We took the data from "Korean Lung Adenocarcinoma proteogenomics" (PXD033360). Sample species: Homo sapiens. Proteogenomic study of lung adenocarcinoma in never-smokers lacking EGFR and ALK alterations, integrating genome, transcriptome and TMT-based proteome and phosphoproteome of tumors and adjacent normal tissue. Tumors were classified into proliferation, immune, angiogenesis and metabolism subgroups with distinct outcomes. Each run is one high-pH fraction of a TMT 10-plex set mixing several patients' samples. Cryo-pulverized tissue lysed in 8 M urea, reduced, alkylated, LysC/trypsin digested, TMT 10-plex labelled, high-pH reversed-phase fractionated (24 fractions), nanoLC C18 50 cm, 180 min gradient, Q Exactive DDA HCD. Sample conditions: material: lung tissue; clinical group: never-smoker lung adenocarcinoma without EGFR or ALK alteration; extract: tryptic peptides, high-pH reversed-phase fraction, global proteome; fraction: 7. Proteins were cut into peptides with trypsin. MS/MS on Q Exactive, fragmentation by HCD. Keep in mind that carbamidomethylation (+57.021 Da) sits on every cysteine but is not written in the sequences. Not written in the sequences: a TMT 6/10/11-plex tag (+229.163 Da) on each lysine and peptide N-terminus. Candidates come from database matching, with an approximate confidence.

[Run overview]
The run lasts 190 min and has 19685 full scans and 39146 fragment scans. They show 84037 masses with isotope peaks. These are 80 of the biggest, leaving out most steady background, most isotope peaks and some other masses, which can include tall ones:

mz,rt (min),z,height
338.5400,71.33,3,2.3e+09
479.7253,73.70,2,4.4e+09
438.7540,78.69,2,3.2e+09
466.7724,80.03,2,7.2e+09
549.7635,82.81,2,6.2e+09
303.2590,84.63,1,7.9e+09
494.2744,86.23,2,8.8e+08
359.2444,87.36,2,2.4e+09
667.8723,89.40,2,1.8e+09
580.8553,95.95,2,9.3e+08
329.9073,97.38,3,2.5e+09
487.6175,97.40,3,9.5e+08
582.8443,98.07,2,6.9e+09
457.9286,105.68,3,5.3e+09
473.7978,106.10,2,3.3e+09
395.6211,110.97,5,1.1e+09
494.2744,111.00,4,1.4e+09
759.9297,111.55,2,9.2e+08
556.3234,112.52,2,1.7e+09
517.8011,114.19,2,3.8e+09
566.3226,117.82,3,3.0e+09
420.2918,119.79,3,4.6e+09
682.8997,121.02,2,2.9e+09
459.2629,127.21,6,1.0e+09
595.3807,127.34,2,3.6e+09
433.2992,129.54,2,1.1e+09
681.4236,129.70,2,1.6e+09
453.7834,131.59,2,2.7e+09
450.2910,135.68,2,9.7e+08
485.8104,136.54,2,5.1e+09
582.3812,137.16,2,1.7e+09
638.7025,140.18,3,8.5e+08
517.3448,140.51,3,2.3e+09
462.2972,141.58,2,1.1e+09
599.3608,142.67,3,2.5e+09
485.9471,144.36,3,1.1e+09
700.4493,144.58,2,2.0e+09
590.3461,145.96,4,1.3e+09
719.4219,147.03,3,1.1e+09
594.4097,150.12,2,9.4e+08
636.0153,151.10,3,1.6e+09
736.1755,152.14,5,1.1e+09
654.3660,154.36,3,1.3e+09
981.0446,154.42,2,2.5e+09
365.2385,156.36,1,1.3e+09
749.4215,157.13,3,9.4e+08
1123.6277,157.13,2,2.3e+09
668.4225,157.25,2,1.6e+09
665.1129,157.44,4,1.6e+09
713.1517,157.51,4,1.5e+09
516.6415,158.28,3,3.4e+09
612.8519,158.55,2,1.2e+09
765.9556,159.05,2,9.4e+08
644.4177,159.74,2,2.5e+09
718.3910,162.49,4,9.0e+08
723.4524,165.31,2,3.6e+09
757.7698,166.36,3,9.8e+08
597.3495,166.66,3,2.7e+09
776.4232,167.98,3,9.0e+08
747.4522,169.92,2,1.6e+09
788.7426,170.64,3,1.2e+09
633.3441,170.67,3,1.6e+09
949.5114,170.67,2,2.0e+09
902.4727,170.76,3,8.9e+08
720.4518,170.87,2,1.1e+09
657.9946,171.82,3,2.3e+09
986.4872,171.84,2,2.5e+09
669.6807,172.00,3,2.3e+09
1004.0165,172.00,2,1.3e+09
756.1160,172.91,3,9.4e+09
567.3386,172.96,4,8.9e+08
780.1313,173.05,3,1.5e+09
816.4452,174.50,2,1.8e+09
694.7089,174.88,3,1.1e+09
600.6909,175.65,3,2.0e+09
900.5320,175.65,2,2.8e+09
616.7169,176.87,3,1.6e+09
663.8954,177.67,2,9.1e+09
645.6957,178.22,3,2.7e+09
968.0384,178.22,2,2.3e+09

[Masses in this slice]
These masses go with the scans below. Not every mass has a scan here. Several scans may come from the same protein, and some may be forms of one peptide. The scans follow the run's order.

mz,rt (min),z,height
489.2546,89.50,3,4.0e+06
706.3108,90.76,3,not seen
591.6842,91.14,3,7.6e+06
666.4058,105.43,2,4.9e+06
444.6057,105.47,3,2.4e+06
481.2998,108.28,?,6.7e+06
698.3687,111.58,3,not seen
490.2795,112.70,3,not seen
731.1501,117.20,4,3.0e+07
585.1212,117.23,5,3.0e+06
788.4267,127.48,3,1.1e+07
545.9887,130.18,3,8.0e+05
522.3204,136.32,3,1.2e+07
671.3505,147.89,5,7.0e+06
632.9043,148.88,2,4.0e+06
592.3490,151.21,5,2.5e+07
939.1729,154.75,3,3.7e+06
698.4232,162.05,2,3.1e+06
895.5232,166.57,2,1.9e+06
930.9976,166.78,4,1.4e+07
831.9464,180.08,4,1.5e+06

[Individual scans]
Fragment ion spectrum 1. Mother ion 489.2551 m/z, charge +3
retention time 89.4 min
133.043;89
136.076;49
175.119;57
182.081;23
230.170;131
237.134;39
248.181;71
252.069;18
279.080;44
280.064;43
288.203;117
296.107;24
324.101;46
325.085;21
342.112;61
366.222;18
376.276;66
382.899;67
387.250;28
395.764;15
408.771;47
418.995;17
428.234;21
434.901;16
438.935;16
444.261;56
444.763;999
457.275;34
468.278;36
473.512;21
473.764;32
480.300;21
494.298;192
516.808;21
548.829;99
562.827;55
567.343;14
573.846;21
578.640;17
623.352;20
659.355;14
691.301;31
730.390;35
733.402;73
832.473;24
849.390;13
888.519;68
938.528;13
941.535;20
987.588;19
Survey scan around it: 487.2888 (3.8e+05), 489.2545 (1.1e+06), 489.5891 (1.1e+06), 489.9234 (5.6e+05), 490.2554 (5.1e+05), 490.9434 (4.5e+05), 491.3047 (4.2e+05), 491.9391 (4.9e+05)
Top candidate: GKEDVHCY
Confidence: 0.98
Assigned peaks:
182.081  y1+ +Y
342.112  y2+ +C
387.250  b3++ +GKE
888.519  b4+ +D
444.763  b4++
987.588  b5+ +V
494.298  b5++
562.827  b6++ +H
324.101  y2-H2O+
237.134  int VH
133.043  imm C(cam)
136.076  imm Y
230.170  tag ion

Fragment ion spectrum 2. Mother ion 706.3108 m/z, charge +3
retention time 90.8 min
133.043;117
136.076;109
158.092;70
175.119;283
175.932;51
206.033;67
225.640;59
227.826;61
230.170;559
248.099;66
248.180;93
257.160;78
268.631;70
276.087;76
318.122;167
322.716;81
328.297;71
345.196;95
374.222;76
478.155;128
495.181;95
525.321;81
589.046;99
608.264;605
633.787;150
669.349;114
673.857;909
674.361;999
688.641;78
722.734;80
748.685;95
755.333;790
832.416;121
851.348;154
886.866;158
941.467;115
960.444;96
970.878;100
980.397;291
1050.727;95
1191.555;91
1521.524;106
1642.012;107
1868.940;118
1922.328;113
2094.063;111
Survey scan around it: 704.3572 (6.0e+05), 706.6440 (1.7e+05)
Top candidate: DAGGRYCQEQDLCCR
Confidence: 0.90
Assigned peaks:
175.119  y1+ +R
495.181  y3+ +CC
608.264  y4+ +L
851.348  y6+ +QD
980.397  y7+ +E
886.866  y14++
345.196  b1+ +D
633.787  b9++
755.333  b11++ +QD
158.092  y1-NH3+
318.122  y2-NH3+
478.155  y3-NH3+
669.349  b5-NH3+
832.416  b6-NH3+
133.043  imm C(cam)
136.076  imm Y
230.170  tag ion

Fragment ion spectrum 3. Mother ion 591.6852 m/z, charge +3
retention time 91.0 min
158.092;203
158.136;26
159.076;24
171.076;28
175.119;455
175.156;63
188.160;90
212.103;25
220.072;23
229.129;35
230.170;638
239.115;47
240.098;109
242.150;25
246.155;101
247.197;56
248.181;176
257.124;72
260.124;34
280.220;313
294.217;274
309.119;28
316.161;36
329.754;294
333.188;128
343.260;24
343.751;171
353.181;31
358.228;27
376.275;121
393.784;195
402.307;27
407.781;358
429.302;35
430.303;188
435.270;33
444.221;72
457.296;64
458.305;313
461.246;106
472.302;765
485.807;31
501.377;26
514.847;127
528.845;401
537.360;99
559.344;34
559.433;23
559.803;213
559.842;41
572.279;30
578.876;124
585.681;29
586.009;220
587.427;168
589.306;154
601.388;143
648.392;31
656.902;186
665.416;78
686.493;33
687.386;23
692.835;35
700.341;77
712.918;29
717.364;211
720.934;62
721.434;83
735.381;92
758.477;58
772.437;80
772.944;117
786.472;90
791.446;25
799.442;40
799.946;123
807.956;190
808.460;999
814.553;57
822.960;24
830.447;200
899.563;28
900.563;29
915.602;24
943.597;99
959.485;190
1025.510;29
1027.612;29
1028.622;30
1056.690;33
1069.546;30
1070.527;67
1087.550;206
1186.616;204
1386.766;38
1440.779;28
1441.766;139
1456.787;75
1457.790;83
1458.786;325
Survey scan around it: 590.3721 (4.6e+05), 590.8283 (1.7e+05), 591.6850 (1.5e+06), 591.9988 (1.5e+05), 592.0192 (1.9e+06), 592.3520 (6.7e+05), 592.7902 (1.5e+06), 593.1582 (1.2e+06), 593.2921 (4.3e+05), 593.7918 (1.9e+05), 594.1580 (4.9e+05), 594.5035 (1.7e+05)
Top candidate: KQVELQEERR
Confidence: 0.65
Other contenders: KVQELQEERR (0.30)
Assigned peaks, taking the likeliest candidate:
175.119  y1+ +R
589.306  y4+ +EER
717.364  y5+ +Q
830.447  y6+ +L
959.485  y7+ +E
1186.616  y9+ +QV
587.427  b1+ +K
294.217  b1++
814.553  b3+ +QV
407.781  b3++
943.597  b4+ +E
472.302  b4++
1056.690  b5+ +L
528.845  b5++
158.092  y1-NH3+
572.279  y4-NH3+
700.341  y5-NH3+
648.392  b7-H2O++
791.446  b9-NH3++
559.433  a1+
915.602  a4+
585.681  precursor-H2O+++
586.009  precursor-NH3+++
230.170  tag ion

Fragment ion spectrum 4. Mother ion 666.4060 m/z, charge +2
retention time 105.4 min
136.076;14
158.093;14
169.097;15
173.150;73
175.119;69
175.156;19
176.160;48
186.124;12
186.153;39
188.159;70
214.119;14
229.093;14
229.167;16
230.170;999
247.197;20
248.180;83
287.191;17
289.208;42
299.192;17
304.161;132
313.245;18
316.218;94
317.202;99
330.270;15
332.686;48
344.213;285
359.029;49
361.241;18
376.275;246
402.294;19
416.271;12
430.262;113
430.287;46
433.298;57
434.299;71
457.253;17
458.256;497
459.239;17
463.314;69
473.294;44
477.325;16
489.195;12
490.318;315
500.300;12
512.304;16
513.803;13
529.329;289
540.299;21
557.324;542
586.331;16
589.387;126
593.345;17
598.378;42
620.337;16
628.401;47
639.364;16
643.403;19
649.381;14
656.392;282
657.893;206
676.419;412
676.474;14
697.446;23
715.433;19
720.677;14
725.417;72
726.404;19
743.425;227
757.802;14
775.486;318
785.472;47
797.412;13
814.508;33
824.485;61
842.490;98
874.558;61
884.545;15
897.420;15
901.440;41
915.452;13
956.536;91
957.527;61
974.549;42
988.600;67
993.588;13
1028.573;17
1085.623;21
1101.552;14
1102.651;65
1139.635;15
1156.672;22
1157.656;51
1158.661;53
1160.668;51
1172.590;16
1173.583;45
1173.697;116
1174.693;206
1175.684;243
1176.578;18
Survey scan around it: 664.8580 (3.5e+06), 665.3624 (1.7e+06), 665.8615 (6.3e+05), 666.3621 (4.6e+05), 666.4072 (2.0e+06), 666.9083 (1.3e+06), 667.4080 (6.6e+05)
Top candidate: NNVVSVNK
Confidence: 0.99
Assigned peaks:
376.275  y1+ +K
490.318  y2+ +N
589.387  y3+ +V
676.419  y4+ +S
775.486  y5+ +V
874.558  y6+ +V
988.600  y7+ +N
344.213  b1+ +N
458.256  b2+ +N
557.324  b3+ +V
656.392  b4+ +V
743.425  b5+ +S
842.490  b6+ +V
956.536  b7+ +N
473.294  y2-NH3+
540.299  b3-NH3+
639.364  b4-NH3+
725.417  b5-H2O+
726.404  b5-NH3+
824.485  b6-H2O+
316.218  a1+
430.262  a2+
529.329  a3+
628.401  a4+
715.433  a5+
657.893  precursor-NH3++
186.124  int NV-CO
214.119  int NV
230.170  tag ion

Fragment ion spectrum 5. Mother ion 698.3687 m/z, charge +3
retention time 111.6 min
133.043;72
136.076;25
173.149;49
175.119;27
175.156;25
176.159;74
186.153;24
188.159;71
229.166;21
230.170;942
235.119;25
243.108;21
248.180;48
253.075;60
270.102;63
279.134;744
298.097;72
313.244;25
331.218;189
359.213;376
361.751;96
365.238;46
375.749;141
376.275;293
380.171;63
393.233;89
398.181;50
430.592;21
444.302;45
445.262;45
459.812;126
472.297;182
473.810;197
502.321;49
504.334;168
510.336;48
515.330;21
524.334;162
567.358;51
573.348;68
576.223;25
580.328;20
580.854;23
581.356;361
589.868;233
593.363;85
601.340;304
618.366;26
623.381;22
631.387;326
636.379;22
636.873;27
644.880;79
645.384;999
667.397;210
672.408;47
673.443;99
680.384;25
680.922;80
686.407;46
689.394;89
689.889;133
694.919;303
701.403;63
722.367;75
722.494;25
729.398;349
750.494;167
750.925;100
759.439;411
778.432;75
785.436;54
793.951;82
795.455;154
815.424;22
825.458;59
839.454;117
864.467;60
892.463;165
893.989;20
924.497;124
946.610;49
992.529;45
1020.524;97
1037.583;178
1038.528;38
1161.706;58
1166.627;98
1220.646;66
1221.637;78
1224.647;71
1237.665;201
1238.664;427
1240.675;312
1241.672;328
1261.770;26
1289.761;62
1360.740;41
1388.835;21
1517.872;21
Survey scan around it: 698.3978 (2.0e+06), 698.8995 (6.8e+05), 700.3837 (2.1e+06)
Top candidate: YKPVTNQVECHPY
Confidence: 0.99
Assigned peaks:
279.134  y2+ +PY
576.223  y4+ +CH
393.233  b1+ +Y
750.494  b2+ +K
375.749  b2++
946.610  b4+ +PV
473.810  b4++
524.334  b5++ +T
1161.706  b6+ +N
581.356  b6++
1289.761  b7+ +Q
645.384  b7++
1388.835  b8+ +V
694.919  b8++
1517.872  b9+ +E
759.439  b9++
839.454  b10++ +C
398.181  y3-H2O+
515.330  b5-H2O++
636.379  b7-H2O++
636.873  b7-NH3++
686.407  b8-NH3++
750.925  b9-NH3++
365.238  a1+
722.494  a2+
1261.770  a7+
133.043  imm C(cam)
136.076  imm Y
230.170  tag ion

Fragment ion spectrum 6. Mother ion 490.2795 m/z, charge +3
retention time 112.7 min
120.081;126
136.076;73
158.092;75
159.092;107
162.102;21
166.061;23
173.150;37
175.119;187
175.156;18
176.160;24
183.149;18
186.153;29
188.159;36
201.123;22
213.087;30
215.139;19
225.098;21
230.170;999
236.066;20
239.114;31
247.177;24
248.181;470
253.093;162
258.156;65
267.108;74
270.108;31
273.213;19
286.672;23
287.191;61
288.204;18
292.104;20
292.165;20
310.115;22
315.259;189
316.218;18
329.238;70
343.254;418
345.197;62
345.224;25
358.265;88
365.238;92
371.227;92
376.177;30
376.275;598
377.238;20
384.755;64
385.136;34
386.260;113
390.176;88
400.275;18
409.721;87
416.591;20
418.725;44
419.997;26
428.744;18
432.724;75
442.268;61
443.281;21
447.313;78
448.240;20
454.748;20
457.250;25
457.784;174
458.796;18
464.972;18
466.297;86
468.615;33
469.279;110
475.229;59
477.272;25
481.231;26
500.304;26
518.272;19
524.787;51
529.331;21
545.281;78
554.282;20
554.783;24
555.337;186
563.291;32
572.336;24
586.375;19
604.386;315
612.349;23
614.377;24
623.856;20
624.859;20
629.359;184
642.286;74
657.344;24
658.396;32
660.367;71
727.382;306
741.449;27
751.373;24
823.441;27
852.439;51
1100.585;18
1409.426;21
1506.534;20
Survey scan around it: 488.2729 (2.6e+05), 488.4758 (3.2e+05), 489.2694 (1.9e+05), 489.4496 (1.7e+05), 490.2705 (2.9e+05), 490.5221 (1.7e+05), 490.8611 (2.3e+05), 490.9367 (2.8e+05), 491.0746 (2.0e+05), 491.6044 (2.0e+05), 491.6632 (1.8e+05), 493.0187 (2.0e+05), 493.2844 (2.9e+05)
Top candidate: unassigned

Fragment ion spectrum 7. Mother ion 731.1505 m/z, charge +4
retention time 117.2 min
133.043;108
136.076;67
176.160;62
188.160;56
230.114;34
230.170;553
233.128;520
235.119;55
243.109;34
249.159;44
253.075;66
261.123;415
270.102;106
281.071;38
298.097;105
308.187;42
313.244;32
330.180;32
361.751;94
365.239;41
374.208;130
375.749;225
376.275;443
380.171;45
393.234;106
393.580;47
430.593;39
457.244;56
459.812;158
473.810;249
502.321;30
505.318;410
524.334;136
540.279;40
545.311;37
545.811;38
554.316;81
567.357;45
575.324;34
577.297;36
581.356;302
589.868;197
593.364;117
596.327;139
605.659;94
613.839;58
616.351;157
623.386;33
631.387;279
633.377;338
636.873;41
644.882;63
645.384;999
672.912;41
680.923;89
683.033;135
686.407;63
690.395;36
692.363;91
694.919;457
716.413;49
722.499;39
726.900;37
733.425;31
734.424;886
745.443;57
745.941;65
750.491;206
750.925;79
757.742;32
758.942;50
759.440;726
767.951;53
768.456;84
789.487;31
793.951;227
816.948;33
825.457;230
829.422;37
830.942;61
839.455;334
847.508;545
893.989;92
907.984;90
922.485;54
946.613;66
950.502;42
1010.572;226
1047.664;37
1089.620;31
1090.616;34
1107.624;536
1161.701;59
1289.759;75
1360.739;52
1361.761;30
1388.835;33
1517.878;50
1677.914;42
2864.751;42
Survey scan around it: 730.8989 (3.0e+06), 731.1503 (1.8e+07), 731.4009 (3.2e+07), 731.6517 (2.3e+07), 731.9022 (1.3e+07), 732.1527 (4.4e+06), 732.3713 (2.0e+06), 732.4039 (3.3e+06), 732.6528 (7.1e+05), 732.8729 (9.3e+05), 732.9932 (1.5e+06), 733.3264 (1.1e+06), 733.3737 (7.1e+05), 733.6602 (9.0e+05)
Compared with scan 5, the neutral mass is about 828.49 Da heavier. Shared peaks include scan 5's b6++, b7+, b7++, b8+, b8++, b9+, b9++ and b10++. Moved by the same mass: scan 5's y2+ to 1107.624 (y7+ here).
Top candidate: YKPVTNQVECHPYLTQEK
Confidence: 0.99
Assigned peaks:
376.275  y1+ +K
505.318  y2+ +E
633.377  y3+ +Q
734.424  y4+ +T
847.508  y5+ +L
1010.572  y6+ +Y
1107.624  y7+ +P
554.316  y7++
393.234  b1+ +Y
750.491  b2+ +K
375.749  b2++
946.613  b4+ +PV
473.810  b4++
1047.664  b5+ +T
524.334  b5++
1161.701  b6+ +N
581.356  b6++
1289.759  b7+ +Q
645.384  b7++
1388.835  b8+ +V
694.919  b8++
1517.878  b9+ +E
759.440  b9++
1677.914  b10+ +C
839.455  b10++
907.984  b11++ +H
605.659  b11+++
692.363  b13+++ +PY
616.351  y3-NH3+
308.187  y3-H2O++
716.413  y4-H2O+
1089.620  y7-H2O+
545.311  y7-H2O++
613.839  y8-H2O++
636.873  b7-NH3++
686.407  b8-NH3++
750.925  b9-NH3++
830.942  b10-NH3++
365.239  a1+
722.499  a2+
726.900  precursor-NH3++++
230.114  int TQ
233.128  int PY-CO
235.119  int HP
243.109  int NQ
261.123  int PY
270.102  int CH-CO
298.097  int CH
374.208  int PYL
540.279  int PVTNQ
133.043  imm C(cam)
136.076  imm Y
230.170  tag ion
545.811  y7-H2O++ iso1
1090.616  y7-H2O+ iso1

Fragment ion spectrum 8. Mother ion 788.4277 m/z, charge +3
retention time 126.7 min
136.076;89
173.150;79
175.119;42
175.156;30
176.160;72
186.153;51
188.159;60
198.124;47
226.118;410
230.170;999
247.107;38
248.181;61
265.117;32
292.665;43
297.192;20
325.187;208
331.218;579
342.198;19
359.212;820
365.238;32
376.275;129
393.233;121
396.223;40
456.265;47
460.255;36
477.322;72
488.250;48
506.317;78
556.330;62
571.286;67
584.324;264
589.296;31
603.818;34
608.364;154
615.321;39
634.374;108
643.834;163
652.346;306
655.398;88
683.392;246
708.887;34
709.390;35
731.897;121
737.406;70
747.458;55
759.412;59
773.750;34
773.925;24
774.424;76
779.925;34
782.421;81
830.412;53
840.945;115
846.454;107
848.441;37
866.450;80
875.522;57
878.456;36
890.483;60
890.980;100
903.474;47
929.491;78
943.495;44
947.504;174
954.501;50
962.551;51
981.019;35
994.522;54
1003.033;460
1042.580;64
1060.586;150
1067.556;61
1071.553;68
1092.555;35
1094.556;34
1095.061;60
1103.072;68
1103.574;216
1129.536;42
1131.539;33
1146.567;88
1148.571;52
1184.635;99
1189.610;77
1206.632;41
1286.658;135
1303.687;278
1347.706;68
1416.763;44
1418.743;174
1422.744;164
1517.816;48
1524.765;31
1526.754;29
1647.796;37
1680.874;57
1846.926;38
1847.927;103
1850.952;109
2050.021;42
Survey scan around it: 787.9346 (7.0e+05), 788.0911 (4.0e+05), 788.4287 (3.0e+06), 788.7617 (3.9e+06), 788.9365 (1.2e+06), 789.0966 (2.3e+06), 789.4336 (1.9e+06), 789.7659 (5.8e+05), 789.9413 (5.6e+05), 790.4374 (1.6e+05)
Top candidate: EPQVYTLPPSREEMTK
Confidence: 0.99
Assigned peaks:
376.275  y1+ +K
477.322  y2+ +T
608.364  y3+ +M
737.406  y4+ +E
866.450  y5+ +E
1206.632  y8+ +PSR
603.818  y8++
1303.687  y9+ +P
652.346  y9++
1416.763  y10+ +L
708.887  y10++
1517.816  y11+ +T
759.412  y11++
1680.874  y12+ +Y
840.945  y12++
890.483  y13++ +V
954.501  y14++ +Q
1003.033  y15++ +P
359.212  b1+ +E
456.265  b2+ +P
584.324  b3+ +Q
683.392  b4+ +V
846.454  b5+ +Y
947.504  b6+ +T
1060.586  b7+ +L
878.456  b13++
848.441  y5-H2O+
1092.555  y7-NH3+
1189.610  y8-NH3+
1286.658  y9-NH3+
643.834  y9-NH3++
929.491  b6-H2O+
1042.580  b7-H2O+
331.218  a1+
556.330  a3+
655.398  a4+
782.421  precursor-H2O+++
198.124  int PQ-CO
226.118  int PQ
247.107  int YT-H2O
265.117  int YT
325.187  int PQV
488.250  int PQVY
589.296  int PQVYT
136.076  imm Y
230.170  tag ion
709.390  y10++ iso1
890.980  y13++ iso1

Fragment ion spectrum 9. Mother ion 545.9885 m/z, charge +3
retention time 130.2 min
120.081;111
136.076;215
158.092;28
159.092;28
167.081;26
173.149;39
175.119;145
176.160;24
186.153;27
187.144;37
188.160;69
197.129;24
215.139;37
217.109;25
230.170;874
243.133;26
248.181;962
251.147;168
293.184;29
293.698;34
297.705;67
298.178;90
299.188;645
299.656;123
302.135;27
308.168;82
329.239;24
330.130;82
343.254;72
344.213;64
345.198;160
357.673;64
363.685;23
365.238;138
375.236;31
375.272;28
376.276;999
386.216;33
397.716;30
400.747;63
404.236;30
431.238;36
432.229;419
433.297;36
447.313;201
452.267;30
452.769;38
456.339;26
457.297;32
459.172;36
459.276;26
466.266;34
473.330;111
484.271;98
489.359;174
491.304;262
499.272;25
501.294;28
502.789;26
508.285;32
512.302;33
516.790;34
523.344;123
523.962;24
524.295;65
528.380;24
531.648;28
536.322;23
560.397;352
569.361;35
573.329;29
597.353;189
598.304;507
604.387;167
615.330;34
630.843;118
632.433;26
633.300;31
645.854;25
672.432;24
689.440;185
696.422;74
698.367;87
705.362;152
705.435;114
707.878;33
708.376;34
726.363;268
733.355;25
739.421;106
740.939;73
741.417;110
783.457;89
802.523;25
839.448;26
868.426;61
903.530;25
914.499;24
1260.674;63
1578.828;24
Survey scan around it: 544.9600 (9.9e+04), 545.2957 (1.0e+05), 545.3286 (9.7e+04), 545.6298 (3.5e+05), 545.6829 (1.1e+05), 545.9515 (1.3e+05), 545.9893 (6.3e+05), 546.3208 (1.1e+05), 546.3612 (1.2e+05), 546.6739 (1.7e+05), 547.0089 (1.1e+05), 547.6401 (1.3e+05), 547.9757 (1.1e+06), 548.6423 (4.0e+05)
Top candidate: DRIVSMTLDK
Confidence: 0.99
Assigned peaks:
376.276  y1+ +K
491.304  y2+ +D
604.387  y3+ +L
705.435  y4+ +T
345.198  b1+ +D
501.294  b2+ +R
400.747  b5++ +IVS
466.266  b6++ +M
516.790  b7++ +T
573.329  b8++ +L
1260.674  b9+ +D
630.843  b9++
344.213  y4-H2O++
502.789  y7-H2O++
484.271  b2-NH3+
597.353  b3-NH3+
696.422  b4-NH3+
783.457  b5-NH3+
914.499  b6-NH3+
230.170  tag ion

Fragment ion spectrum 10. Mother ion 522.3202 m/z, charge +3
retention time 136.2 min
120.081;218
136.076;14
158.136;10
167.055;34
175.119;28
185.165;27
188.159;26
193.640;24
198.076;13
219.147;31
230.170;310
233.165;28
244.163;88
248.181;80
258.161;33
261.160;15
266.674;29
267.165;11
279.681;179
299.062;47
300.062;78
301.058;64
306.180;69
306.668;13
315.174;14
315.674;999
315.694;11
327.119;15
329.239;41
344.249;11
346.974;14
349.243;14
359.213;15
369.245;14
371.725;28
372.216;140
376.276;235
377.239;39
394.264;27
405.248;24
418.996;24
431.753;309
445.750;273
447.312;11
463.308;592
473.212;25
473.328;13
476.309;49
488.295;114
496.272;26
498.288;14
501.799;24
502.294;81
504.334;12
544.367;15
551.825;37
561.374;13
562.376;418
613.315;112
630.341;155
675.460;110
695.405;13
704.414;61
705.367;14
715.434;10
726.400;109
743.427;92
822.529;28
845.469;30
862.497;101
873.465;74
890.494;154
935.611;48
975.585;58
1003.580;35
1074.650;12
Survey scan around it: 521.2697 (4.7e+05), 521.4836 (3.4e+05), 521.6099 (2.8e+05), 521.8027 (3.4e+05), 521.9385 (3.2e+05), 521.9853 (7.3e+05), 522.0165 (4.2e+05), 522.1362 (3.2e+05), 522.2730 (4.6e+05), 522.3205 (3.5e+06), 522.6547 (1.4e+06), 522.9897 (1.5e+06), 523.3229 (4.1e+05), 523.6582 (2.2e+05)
Top candidate: REDLFIVSK
Confidence: 0.99
Assigned peaks:
376.276  y1+ +K
463.308  y2+ +S
562.376  y3+ +V
675.460  y4+ +I
822.529  y5+ +F
935.611  y6+ +L
193.640  b1++ +R
258.161  b2++ +E
630.341  b3+ +D
315.674  b3++
743.427  b4+ +L
372.216  b4++
890.494  b5+ +F
445.750  b5++
1003.580  b6+ +I
502.294  b6++
551.825  b7++ +V
544.367  y3-H2O+
498.288  b2-NH3+
613.315  b3-NH3+
306.668  b3-H2O++
726.400  b4-NH3+
873.465  b5-NH3+
715.434  a4+
862.497  a5+
975.585  a6+
233.165  int LF-CO
261.160  int LF
120.081  imm F
230.170  tag ion

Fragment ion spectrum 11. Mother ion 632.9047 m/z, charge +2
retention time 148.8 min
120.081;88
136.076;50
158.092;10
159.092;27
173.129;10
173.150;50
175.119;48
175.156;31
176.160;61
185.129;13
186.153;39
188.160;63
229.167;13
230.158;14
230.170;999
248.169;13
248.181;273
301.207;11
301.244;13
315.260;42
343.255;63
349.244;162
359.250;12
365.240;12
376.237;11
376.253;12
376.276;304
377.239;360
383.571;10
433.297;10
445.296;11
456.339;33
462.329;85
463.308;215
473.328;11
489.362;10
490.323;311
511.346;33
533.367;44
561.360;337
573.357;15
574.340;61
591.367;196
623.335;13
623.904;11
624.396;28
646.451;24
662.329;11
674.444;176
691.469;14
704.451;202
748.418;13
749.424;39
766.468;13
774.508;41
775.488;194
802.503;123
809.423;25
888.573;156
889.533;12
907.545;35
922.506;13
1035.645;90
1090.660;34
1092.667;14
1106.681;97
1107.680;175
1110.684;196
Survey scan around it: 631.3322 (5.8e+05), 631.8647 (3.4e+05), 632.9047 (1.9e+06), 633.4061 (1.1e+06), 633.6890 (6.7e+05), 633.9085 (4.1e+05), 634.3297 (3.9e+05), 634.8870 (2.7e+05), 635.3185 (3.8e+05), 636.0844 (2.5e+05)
Top candidate: FLALQSK
Confidence: 0.99
Assigned peaks:
376.276  y1+ +K
463.308  y2+ +S
591.367  y3+ +Q
704.451  y4+ +L
775.488  y5+ +A
888.573  y6+ +L
377.239  b1+ +F
490.323  b2+ +L
561.360  b3+ +A
674.444  b4+ +L
802.503  b5+ +Q
889.533  b6+ +S
359.250  y1-NH3+
445.296  y2-H2O+
573.357  y3-H2O+
574.340  y3-NH3+
349.244  a1+
462.329  a2+
533.367  a3+
646.451  a4+
774.508  a5+
623.904  precursor-H2O++
624.396  precursor-NH3++
185.129  int LA
120.081  imm F
230.170  tag ion

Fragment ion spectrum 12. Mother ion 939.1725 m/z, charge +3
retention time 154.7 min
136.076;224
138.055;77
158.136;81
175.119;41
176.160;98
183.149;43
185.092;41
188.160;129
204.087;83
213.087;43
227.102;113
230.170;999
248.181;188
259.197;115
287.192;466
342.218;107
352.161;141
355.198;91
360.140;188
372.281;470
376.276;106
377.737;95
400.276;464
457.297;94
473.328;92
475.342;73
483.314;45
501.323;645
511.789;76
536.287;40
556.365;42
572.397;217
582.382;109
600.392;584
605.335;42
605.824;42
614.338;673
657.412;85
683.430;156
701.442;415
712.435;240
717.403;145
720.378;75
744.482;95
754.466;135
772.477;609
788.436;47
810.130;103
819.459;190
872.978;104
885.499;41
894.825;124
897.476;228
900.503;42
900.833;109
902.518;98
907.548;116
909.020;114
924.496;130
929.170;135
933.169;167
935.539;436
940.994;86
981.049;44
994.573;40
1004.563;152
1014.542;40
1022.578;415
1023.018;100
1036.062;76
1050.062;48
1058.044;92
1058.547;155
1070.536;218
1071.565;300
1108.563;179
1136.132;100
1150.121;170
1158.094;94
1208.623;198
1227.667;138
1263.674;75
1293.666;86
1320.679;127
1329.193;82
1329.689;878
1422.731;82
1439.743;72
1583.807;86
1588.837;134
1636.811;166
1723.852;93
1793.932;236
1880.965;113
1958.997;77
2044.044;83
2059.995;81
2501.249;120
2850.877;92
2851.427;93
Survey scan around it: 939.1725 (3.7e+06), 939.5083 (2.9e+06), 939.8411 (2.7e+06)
Top candidate: GITVTAYSPLGSPDRPWAKPED
Confidence: 0.99
Assigned peaks:
360.140  y3+ +PED
717.403  y4+ +K
788.436  y5+ +A
1071.565  y7+ +PW
536.287  y7++
1227.667  y8+ +R
614.338  y8++
1439.743  y10+ +PD
720.378  y10++
1583.807  y12+ +GS
1793.932  y14+ +PL
897.476  y14++
1880.965  y15+ +S
940.994  y15++
2044.044  y16+ +Y
1058.044  y17++ +A
1108.563  y18++ +T
1158.094  y19++ +V
1208.623  y20++ +T
287.192  b1+ +G
400.276  b2+ +I
501.323  b3+ +T
600.392  b4+ +V
701.442  b5+ +T
772.477  b6+ +A
935.539  b7+ +Y
1022.578  b8+ +S
1588.837  b14+
872.978  b15++ +R
1014.542  b17++ +PW
1050.062  b18++ +A
605.335  y8-H2O++
605.824  y8-NH3++
1422.731  y10-NH3+
483.314  b3-H2O+
582.382  b4-H2O+
683.430  b5-H2O+
754.466  b6-H2O+
1004.563  b8-H2O+
259.197  a1+
372.281  a2+
473.328  a3+
572.397  a4+
744.482  a6+
907.548  a7+
994.573  a8+
933.169  precursor-H2O+++
185.092  int SP
213.087  int PD
227.102  int PE
355.198  int SPLG
712.435  int PWAK
136.076  imm Y
230.170  tag ion
1058.547  y17++ iso1

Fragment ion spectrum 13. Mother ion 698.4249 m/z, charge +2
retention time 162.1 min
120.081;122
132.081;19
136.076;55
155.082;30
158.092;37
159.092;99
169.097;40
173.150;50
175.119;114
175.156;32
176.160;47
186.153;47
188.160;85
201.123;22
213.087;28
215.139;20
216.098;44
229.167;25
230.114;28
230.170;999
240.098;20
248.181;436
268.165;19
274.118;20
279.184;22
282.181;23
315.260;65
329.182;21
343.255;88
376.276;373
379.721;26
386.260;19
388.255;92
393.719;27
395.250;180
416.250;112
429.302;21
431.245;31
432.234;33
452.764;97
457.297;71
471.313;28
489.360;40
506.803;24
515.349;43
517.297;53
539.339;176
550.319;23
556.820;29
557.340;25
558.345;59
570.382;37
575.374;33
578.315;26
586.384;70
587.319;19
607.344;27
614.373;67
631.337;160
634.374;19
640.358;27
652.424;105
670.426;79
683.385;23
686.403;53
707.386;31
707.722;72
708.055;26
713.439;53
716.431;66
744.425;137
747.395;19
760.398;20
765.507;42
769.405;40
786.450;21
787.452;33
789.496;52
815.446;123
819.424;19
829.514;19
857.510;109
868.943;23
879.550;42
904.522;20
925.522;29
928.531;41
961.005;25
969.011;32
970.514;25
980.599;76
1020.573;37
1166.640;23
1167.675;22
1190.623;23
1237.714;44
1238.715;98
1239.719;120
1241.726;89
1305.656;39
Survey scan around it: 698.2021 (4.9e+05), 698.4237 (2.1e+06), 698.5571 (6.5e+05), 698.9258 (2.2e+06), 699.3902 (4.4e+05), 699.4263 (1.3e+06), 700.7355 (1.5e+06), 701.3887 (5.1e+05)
Top candidate: WTNLLYK
Confidence: 0.99
Assigned peaks:
376.276  y1+ +K
539.339  y2+ +Y
652.424  y3+ +L
765.507  y4+ +L
879.550  y5+ +N
980.599  y6+ +T
416.250  b1+ +W
517.297  b2+ +T
631.337  b3+ +N
744.425  b4+ +L
857.510  b5+ +L
1020.573  b6+ +Y
388.255  a1+
716.431  a4+
829.514  a5+
329.182  int TNL
136.076  imm Y
159.092  imm W
230.170  tag ion
Probable second peptide in the scan: LNTQEIFDDWARK, 3+, precursor 698.72. Ions: b2+ 457.297, b3+ 558.345, b4+ 686.403, y4+ 789.496, b5+ 815.446, y5+ 904.522, b6+ 928.531, b8+ 1190.623, b9+ 1305.656

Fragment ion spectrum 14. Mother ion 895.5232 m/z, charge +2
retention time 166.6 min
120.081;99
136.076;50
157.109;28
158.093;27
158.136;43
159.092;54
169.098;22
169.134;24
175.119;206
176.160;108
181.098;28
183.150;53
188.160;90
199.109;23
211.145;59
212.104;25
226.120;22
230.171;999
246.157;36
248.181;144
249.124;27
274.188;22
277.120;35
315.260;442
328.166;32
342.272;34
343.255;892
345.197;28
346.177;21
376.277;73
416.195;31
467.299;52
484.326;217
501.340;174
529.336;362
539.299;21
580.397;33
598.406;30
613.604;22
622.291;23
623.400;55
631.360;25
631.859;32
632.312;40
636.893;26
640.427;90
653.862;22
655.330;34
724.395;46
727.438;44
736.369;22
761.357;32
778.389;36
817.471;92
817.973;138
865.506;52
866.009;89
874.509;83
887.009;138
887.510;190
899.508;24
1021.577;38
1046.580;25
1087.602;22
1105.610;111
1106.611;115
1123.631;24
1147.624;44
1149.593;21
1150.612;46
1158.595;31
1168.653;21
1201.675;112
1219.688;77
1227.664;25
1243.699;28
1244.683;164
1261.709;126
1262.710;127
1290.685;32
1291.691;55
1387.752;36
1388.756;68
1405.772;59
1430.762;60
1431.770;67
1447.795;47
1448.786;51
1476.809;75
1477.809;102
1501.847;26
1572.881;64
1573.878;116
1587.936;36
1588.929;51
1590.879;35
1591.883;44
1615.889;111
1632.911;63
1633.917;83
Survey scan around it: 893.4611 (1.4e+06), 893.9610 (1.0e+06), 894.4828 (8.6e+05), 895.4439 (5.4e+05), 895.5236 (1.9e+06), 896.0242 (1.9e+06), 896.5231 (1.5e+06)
Top candidate: LWPTFFERPLVR
Confidence: 0.99
Assigned peaks:
175.119  y1+ +R
274.188  y2+ +V
484.326  y4+ +PL
640.427  y5+ +R
1261.709  y10+
631.360  y10++
1447.795  y11+ +W
724.395  y11++
343.255  b1+ +L
529.336  b2+ +W
727.438  b4+ +PT
874.509  b5+ +F
1021.577  b6+ +F
1150.612  b7+ +E
653.862  b8++ +R
157.109  y1-H2O+
158.093  y1-NH3+
467.299  y4-NH3+
623.400  y5-NH3+
899.508  y7-NH3+
1046.580  y8-NH3+
1147.624  y9-NH3+
1243.699  y10-H2O+
1244.683  y10-NH3+
1430.762  y11-NH3+
315.260  a1+
501.340  a2+
887.009  precursor-NH3++
181.098  int PT-H2O
183.150  int PL-CO
199.109  int PT
211.145  int PL
249.124  int TF
277.120  int FE
328.166  int PTF-H2O
346.177  int PTF
622.291  int PTFFE
778.389  int PTFFER
120.081  imm F
159.092  imm W
230.171  tag ion
631.859  y10++ iso1
887.510  precursor-NH3++ iso1
1262.710  y10+ iso1
1431.770  y11-NH3+ iso1
1448.786  y11+ iso1

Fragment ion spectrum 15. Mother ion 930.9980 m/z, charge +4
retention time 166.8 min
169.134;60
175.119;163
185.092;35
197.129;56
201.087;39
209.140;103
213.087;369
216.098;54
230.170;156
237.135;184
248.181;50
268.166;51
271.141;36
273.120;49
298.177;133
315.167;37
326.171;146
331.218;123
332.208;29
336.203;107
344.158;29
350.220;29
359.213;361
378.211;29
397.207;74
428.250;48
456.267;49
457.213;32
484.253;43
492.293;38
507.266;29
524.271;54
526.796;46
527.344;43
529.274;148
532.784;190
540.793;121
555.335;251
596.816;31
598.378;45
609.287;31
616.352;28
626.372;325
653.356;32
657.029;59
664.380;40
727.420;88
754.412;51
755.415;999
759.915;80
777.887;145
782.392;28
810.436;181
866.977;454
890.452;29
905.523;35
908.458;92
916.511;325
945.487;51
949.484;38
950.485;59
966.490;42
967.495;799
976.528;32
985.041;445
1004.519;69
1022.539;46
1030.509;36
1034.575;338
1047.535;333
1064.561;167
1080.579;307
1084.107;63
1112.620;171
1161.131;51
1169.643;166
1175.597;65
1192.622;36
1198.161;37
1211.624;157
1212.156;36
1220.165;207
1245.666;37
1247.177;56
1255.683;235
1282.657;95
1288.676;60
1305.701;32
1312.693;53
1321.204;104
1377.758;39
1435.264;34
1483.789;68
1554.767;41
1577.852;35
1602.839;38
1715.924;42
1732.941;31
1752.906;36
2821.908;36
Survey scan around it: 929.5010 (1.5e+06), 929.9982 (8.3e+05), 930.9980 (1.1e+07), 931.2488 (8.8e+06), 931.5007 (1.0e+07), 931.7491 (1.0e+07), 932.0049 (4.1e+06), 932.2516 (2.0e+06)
Top candidate: EPVAEPDIMATNGVVHVITNVLQPPANRPQER
Confidence: 0.99
Assigned peaks:
175.119  y1+ +R
529.274  y4+ +PQE
484.253  y8++
1064.561  y9+ +P
532.784  y9++
1192.622  y10+ +Q
596.816  y10++
1305.701  y11+ +L
653.356  y11++
759.915  y13++ +NV
810.436  y14++ +T
1732.941  y15+ +I
866.977  y15++
916.511  y16++ +V
985.041  y17++ +H
657.029  y17+++
1034.575  y18++ +V
1084.107  y19++ +V
1112.620  y20++ +G
1169.643  y21++ +N
1220.165  y22++ +T
1255.683  y23++ +A
1321.204  y24++ +M
1435.264  y26++ +DI
1483.789  y27++ +P
359.213  b1+ +E
456.267  b2+ +P
555.335  b3+ +V
626.372  b4+ +A
755.415  b5+ +E
967.495  b7+ +PD
1080.579  b8+ +I
1211.624  b9+ +M
1282.657  b10+ +A
1554.767  b13+ +TNG
1752.906  b15+ +VV
945.487  b16++ +H
782.392  y6-NH3+
950.485  y8-NH3+
1047.535  y9-NH3+
524.271  y9-NH3++
1175.597  y10-NH3+
1288.676  y11-NH3+
1602.839  y14-NH3+
1715.924  y15-NH3+
976.528  y17-NH3++
1161.131  y21-NH3++
1247.177  y23-NH3++
1312.693  y24-NH3++
949.484  b7-H2O+
331.218  a1+
527.344  a3+
598.378  a4+
727.420  a5+
169.134  int PV-CO
185.092  int PD-CO
197.129  int PV
201.087  int AE
209.140  int VH-CO
213.087  int PD
216.098  int TN
237.135  int VH
268.166  int PVA
271.141  int NGV
273.120  int TNG
315.167  int TNV
326.171  int PDI
336.203  int VVH
344.158  int ATNG
350.220  int HVI
397.207  int PVAE
428.250  int VITN
457.213  int PDIM
609.287  int PVAEPD
230.170  tag ion

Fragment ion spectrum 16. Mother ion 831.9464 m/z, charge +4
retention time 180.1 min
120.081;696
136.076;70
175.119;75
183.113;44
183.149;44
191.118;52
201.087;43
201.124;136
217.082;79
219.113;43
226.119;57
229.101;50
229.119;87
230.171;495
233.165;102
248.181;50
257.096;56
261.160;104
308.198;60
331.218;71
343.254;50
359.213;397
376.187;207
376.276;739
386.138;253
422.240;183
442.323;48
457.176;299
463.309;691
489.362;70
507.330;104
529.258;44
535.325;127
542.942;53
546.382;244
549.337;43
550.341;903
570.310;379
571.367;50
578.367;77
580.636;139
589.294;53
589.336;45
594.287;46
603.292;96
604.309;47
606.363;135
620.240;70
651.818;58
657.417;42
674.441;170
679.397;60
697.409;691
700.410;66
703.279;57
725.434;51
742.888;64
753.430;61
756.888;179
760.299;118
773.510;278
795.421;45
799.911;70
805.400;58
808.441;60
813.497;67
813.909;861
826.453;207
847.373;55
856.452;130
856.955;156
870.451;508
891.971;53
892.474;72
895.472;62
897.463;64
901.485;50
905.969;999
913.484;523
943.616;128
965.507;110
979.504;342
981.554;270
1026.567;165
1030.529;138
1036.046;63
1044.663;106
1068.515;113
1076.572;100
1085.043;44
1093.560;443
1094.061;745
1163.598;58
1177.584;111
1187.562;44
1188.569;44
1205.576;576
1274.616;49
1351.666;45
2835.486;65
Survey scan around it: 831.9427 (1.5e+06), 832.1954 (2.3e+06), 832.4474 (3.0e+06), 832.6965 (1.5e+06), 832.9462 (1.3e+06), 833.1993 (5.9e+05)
Top candidate: EPNPQGESHPPLNLAFLDILSEFSSK
Confidence: 0.99
Assigned peaks:
376.276  y1+ +K
463.309  y2+ +S
550.341  y3+ +S
697.409  y4+ +F
826.453  y5+ +E
913.484  y6+ +S
1026.567  y7+ +L
359.213  b1+ +E
570.310  b3+ +PN
795.421  b5+ +PQ
1068.515  b8+ +GES
1205.576  b9+ +H
603.292  b9++
651.818  b10++ +P
756.888  b12++ +PL
813.909  b13++ +N
870.451  b14++ +L
905.969  b15++ +A
979.504  b16++ +F
1036.046  b17++ +L
1093.560  b18++ +D
679.397  y4-H2O+
808.441  y5-H2O+
895.472  y6-H2O+
1187.562  b9-H2O+
594.287  b9-H2O++
805.400  b13-NH3++
897.463  b15-NH3++
1085.043  b18-NH3++
331.218  a1+
1177.584  a9+
183.113  int LS-H2O
191.118  int AF-CO
201.124  int LS
217.082  int ES
219.113  int AF
226.119  int PQ
229.119  int LD
233.165  int FL-CO
261.160  int FL
308.198  int PPL
376.187  int FLD
422.240  int PPLN
535.325  int PPLNL
606.363  int PPLNLA
120.081  imm F
230.171  tag ion
1094.061  b18++ iso1
1188.569  b9-H2O+ iso1
Probable second peptide in the scan: IVEGSDAEIGMSPWQVMLFR, 3+, precursor 832.09. Ions: y1+ 175.119, b2+ 442.323, b3+ 571.367, b7+ 901.485, b8+ 1030.529, y8+ 1076.572, y9+ 1163.598, y11+ 1351.666

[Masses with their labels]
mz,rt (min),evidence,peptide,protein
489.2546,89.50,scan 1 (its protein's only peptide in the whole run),GKEDVHCY,IGFBP3 (rests on one peptide)
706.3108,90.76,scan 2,DAGGRYCQEQDLCCR,TINAGL1
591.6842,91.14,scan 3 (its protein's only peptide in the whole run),KQVELQEERR (uncertain),"KIFC1, if the peptide is right (rests on one peptide)"
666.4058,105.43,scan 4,NNVVSVNK,TGFBI
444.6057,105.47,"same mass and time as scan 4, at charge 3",NNVVSVNK,TGFBI
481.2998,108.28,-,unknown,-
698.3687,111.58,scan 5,YKPVTNQVECHPY,AKR1B10 (or a close relative)
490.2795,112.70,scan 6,unknown,-
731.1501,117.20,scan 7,YKPVTNQVECHPYLTQEK,AKR1B10 (or a close relative)
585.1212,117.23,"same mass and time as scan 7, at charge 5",YKPVTNQVECHPYLTQEK,AKR1B10 (or a close relative)
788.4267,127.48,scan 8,EPQVYTLPPSREEMTK,IGHG2 (or a close relative)
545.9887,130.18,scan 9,DRIVSMTLDK,STAG2 (or a close relative)
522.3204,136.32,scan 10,REDLFIVSK,AKR1B10 (or a close relative)
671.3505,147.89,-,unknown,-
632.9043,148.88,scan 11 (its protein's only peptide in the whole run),FLALQSK,NSMCE2 (rests on one peptide)
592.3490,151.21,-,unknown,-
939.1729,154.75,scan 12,GITVTAYSPLGSPDRPWAKPED,AKR1B10 (or a close relative)
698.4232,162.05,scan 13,WTNLLYK,SURF6
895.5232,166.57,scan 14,LWPTFFERPLVR,AKR1B10
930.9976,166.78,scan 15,EPVAEPDIMATNGVVHVITNVLQPPANRPQER,TGFBI
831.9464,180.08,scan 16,EPNPQGESHPPLNLAFLDILSEFSSK,STAG2

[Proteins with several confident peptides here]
- Scans 4 and 15: 2 peptides of Transforming growth factor-beta-induced protein ig-h3 (TGFBI, Q15582). These scans cover residues 603-642 of its 683 residues.
- Scans 5, 7, 10, 12 and 14: 5 peptides of Aldo-keto reductase family 1 member B10 (AKR1B10, O60218). These scans cover residues 70-90, 178-195 and 204-225 of its 316 residues. 4 of the peptides could also come from a close relative.
- Scans 9 and 16: 2 peptides of Cohesin subunit SA-2 (STAG2, Q8N3U4). These scans cover residues 373-382 and 984-1009 of its 1231 residues. 1 of the peptides could also come from a close relative.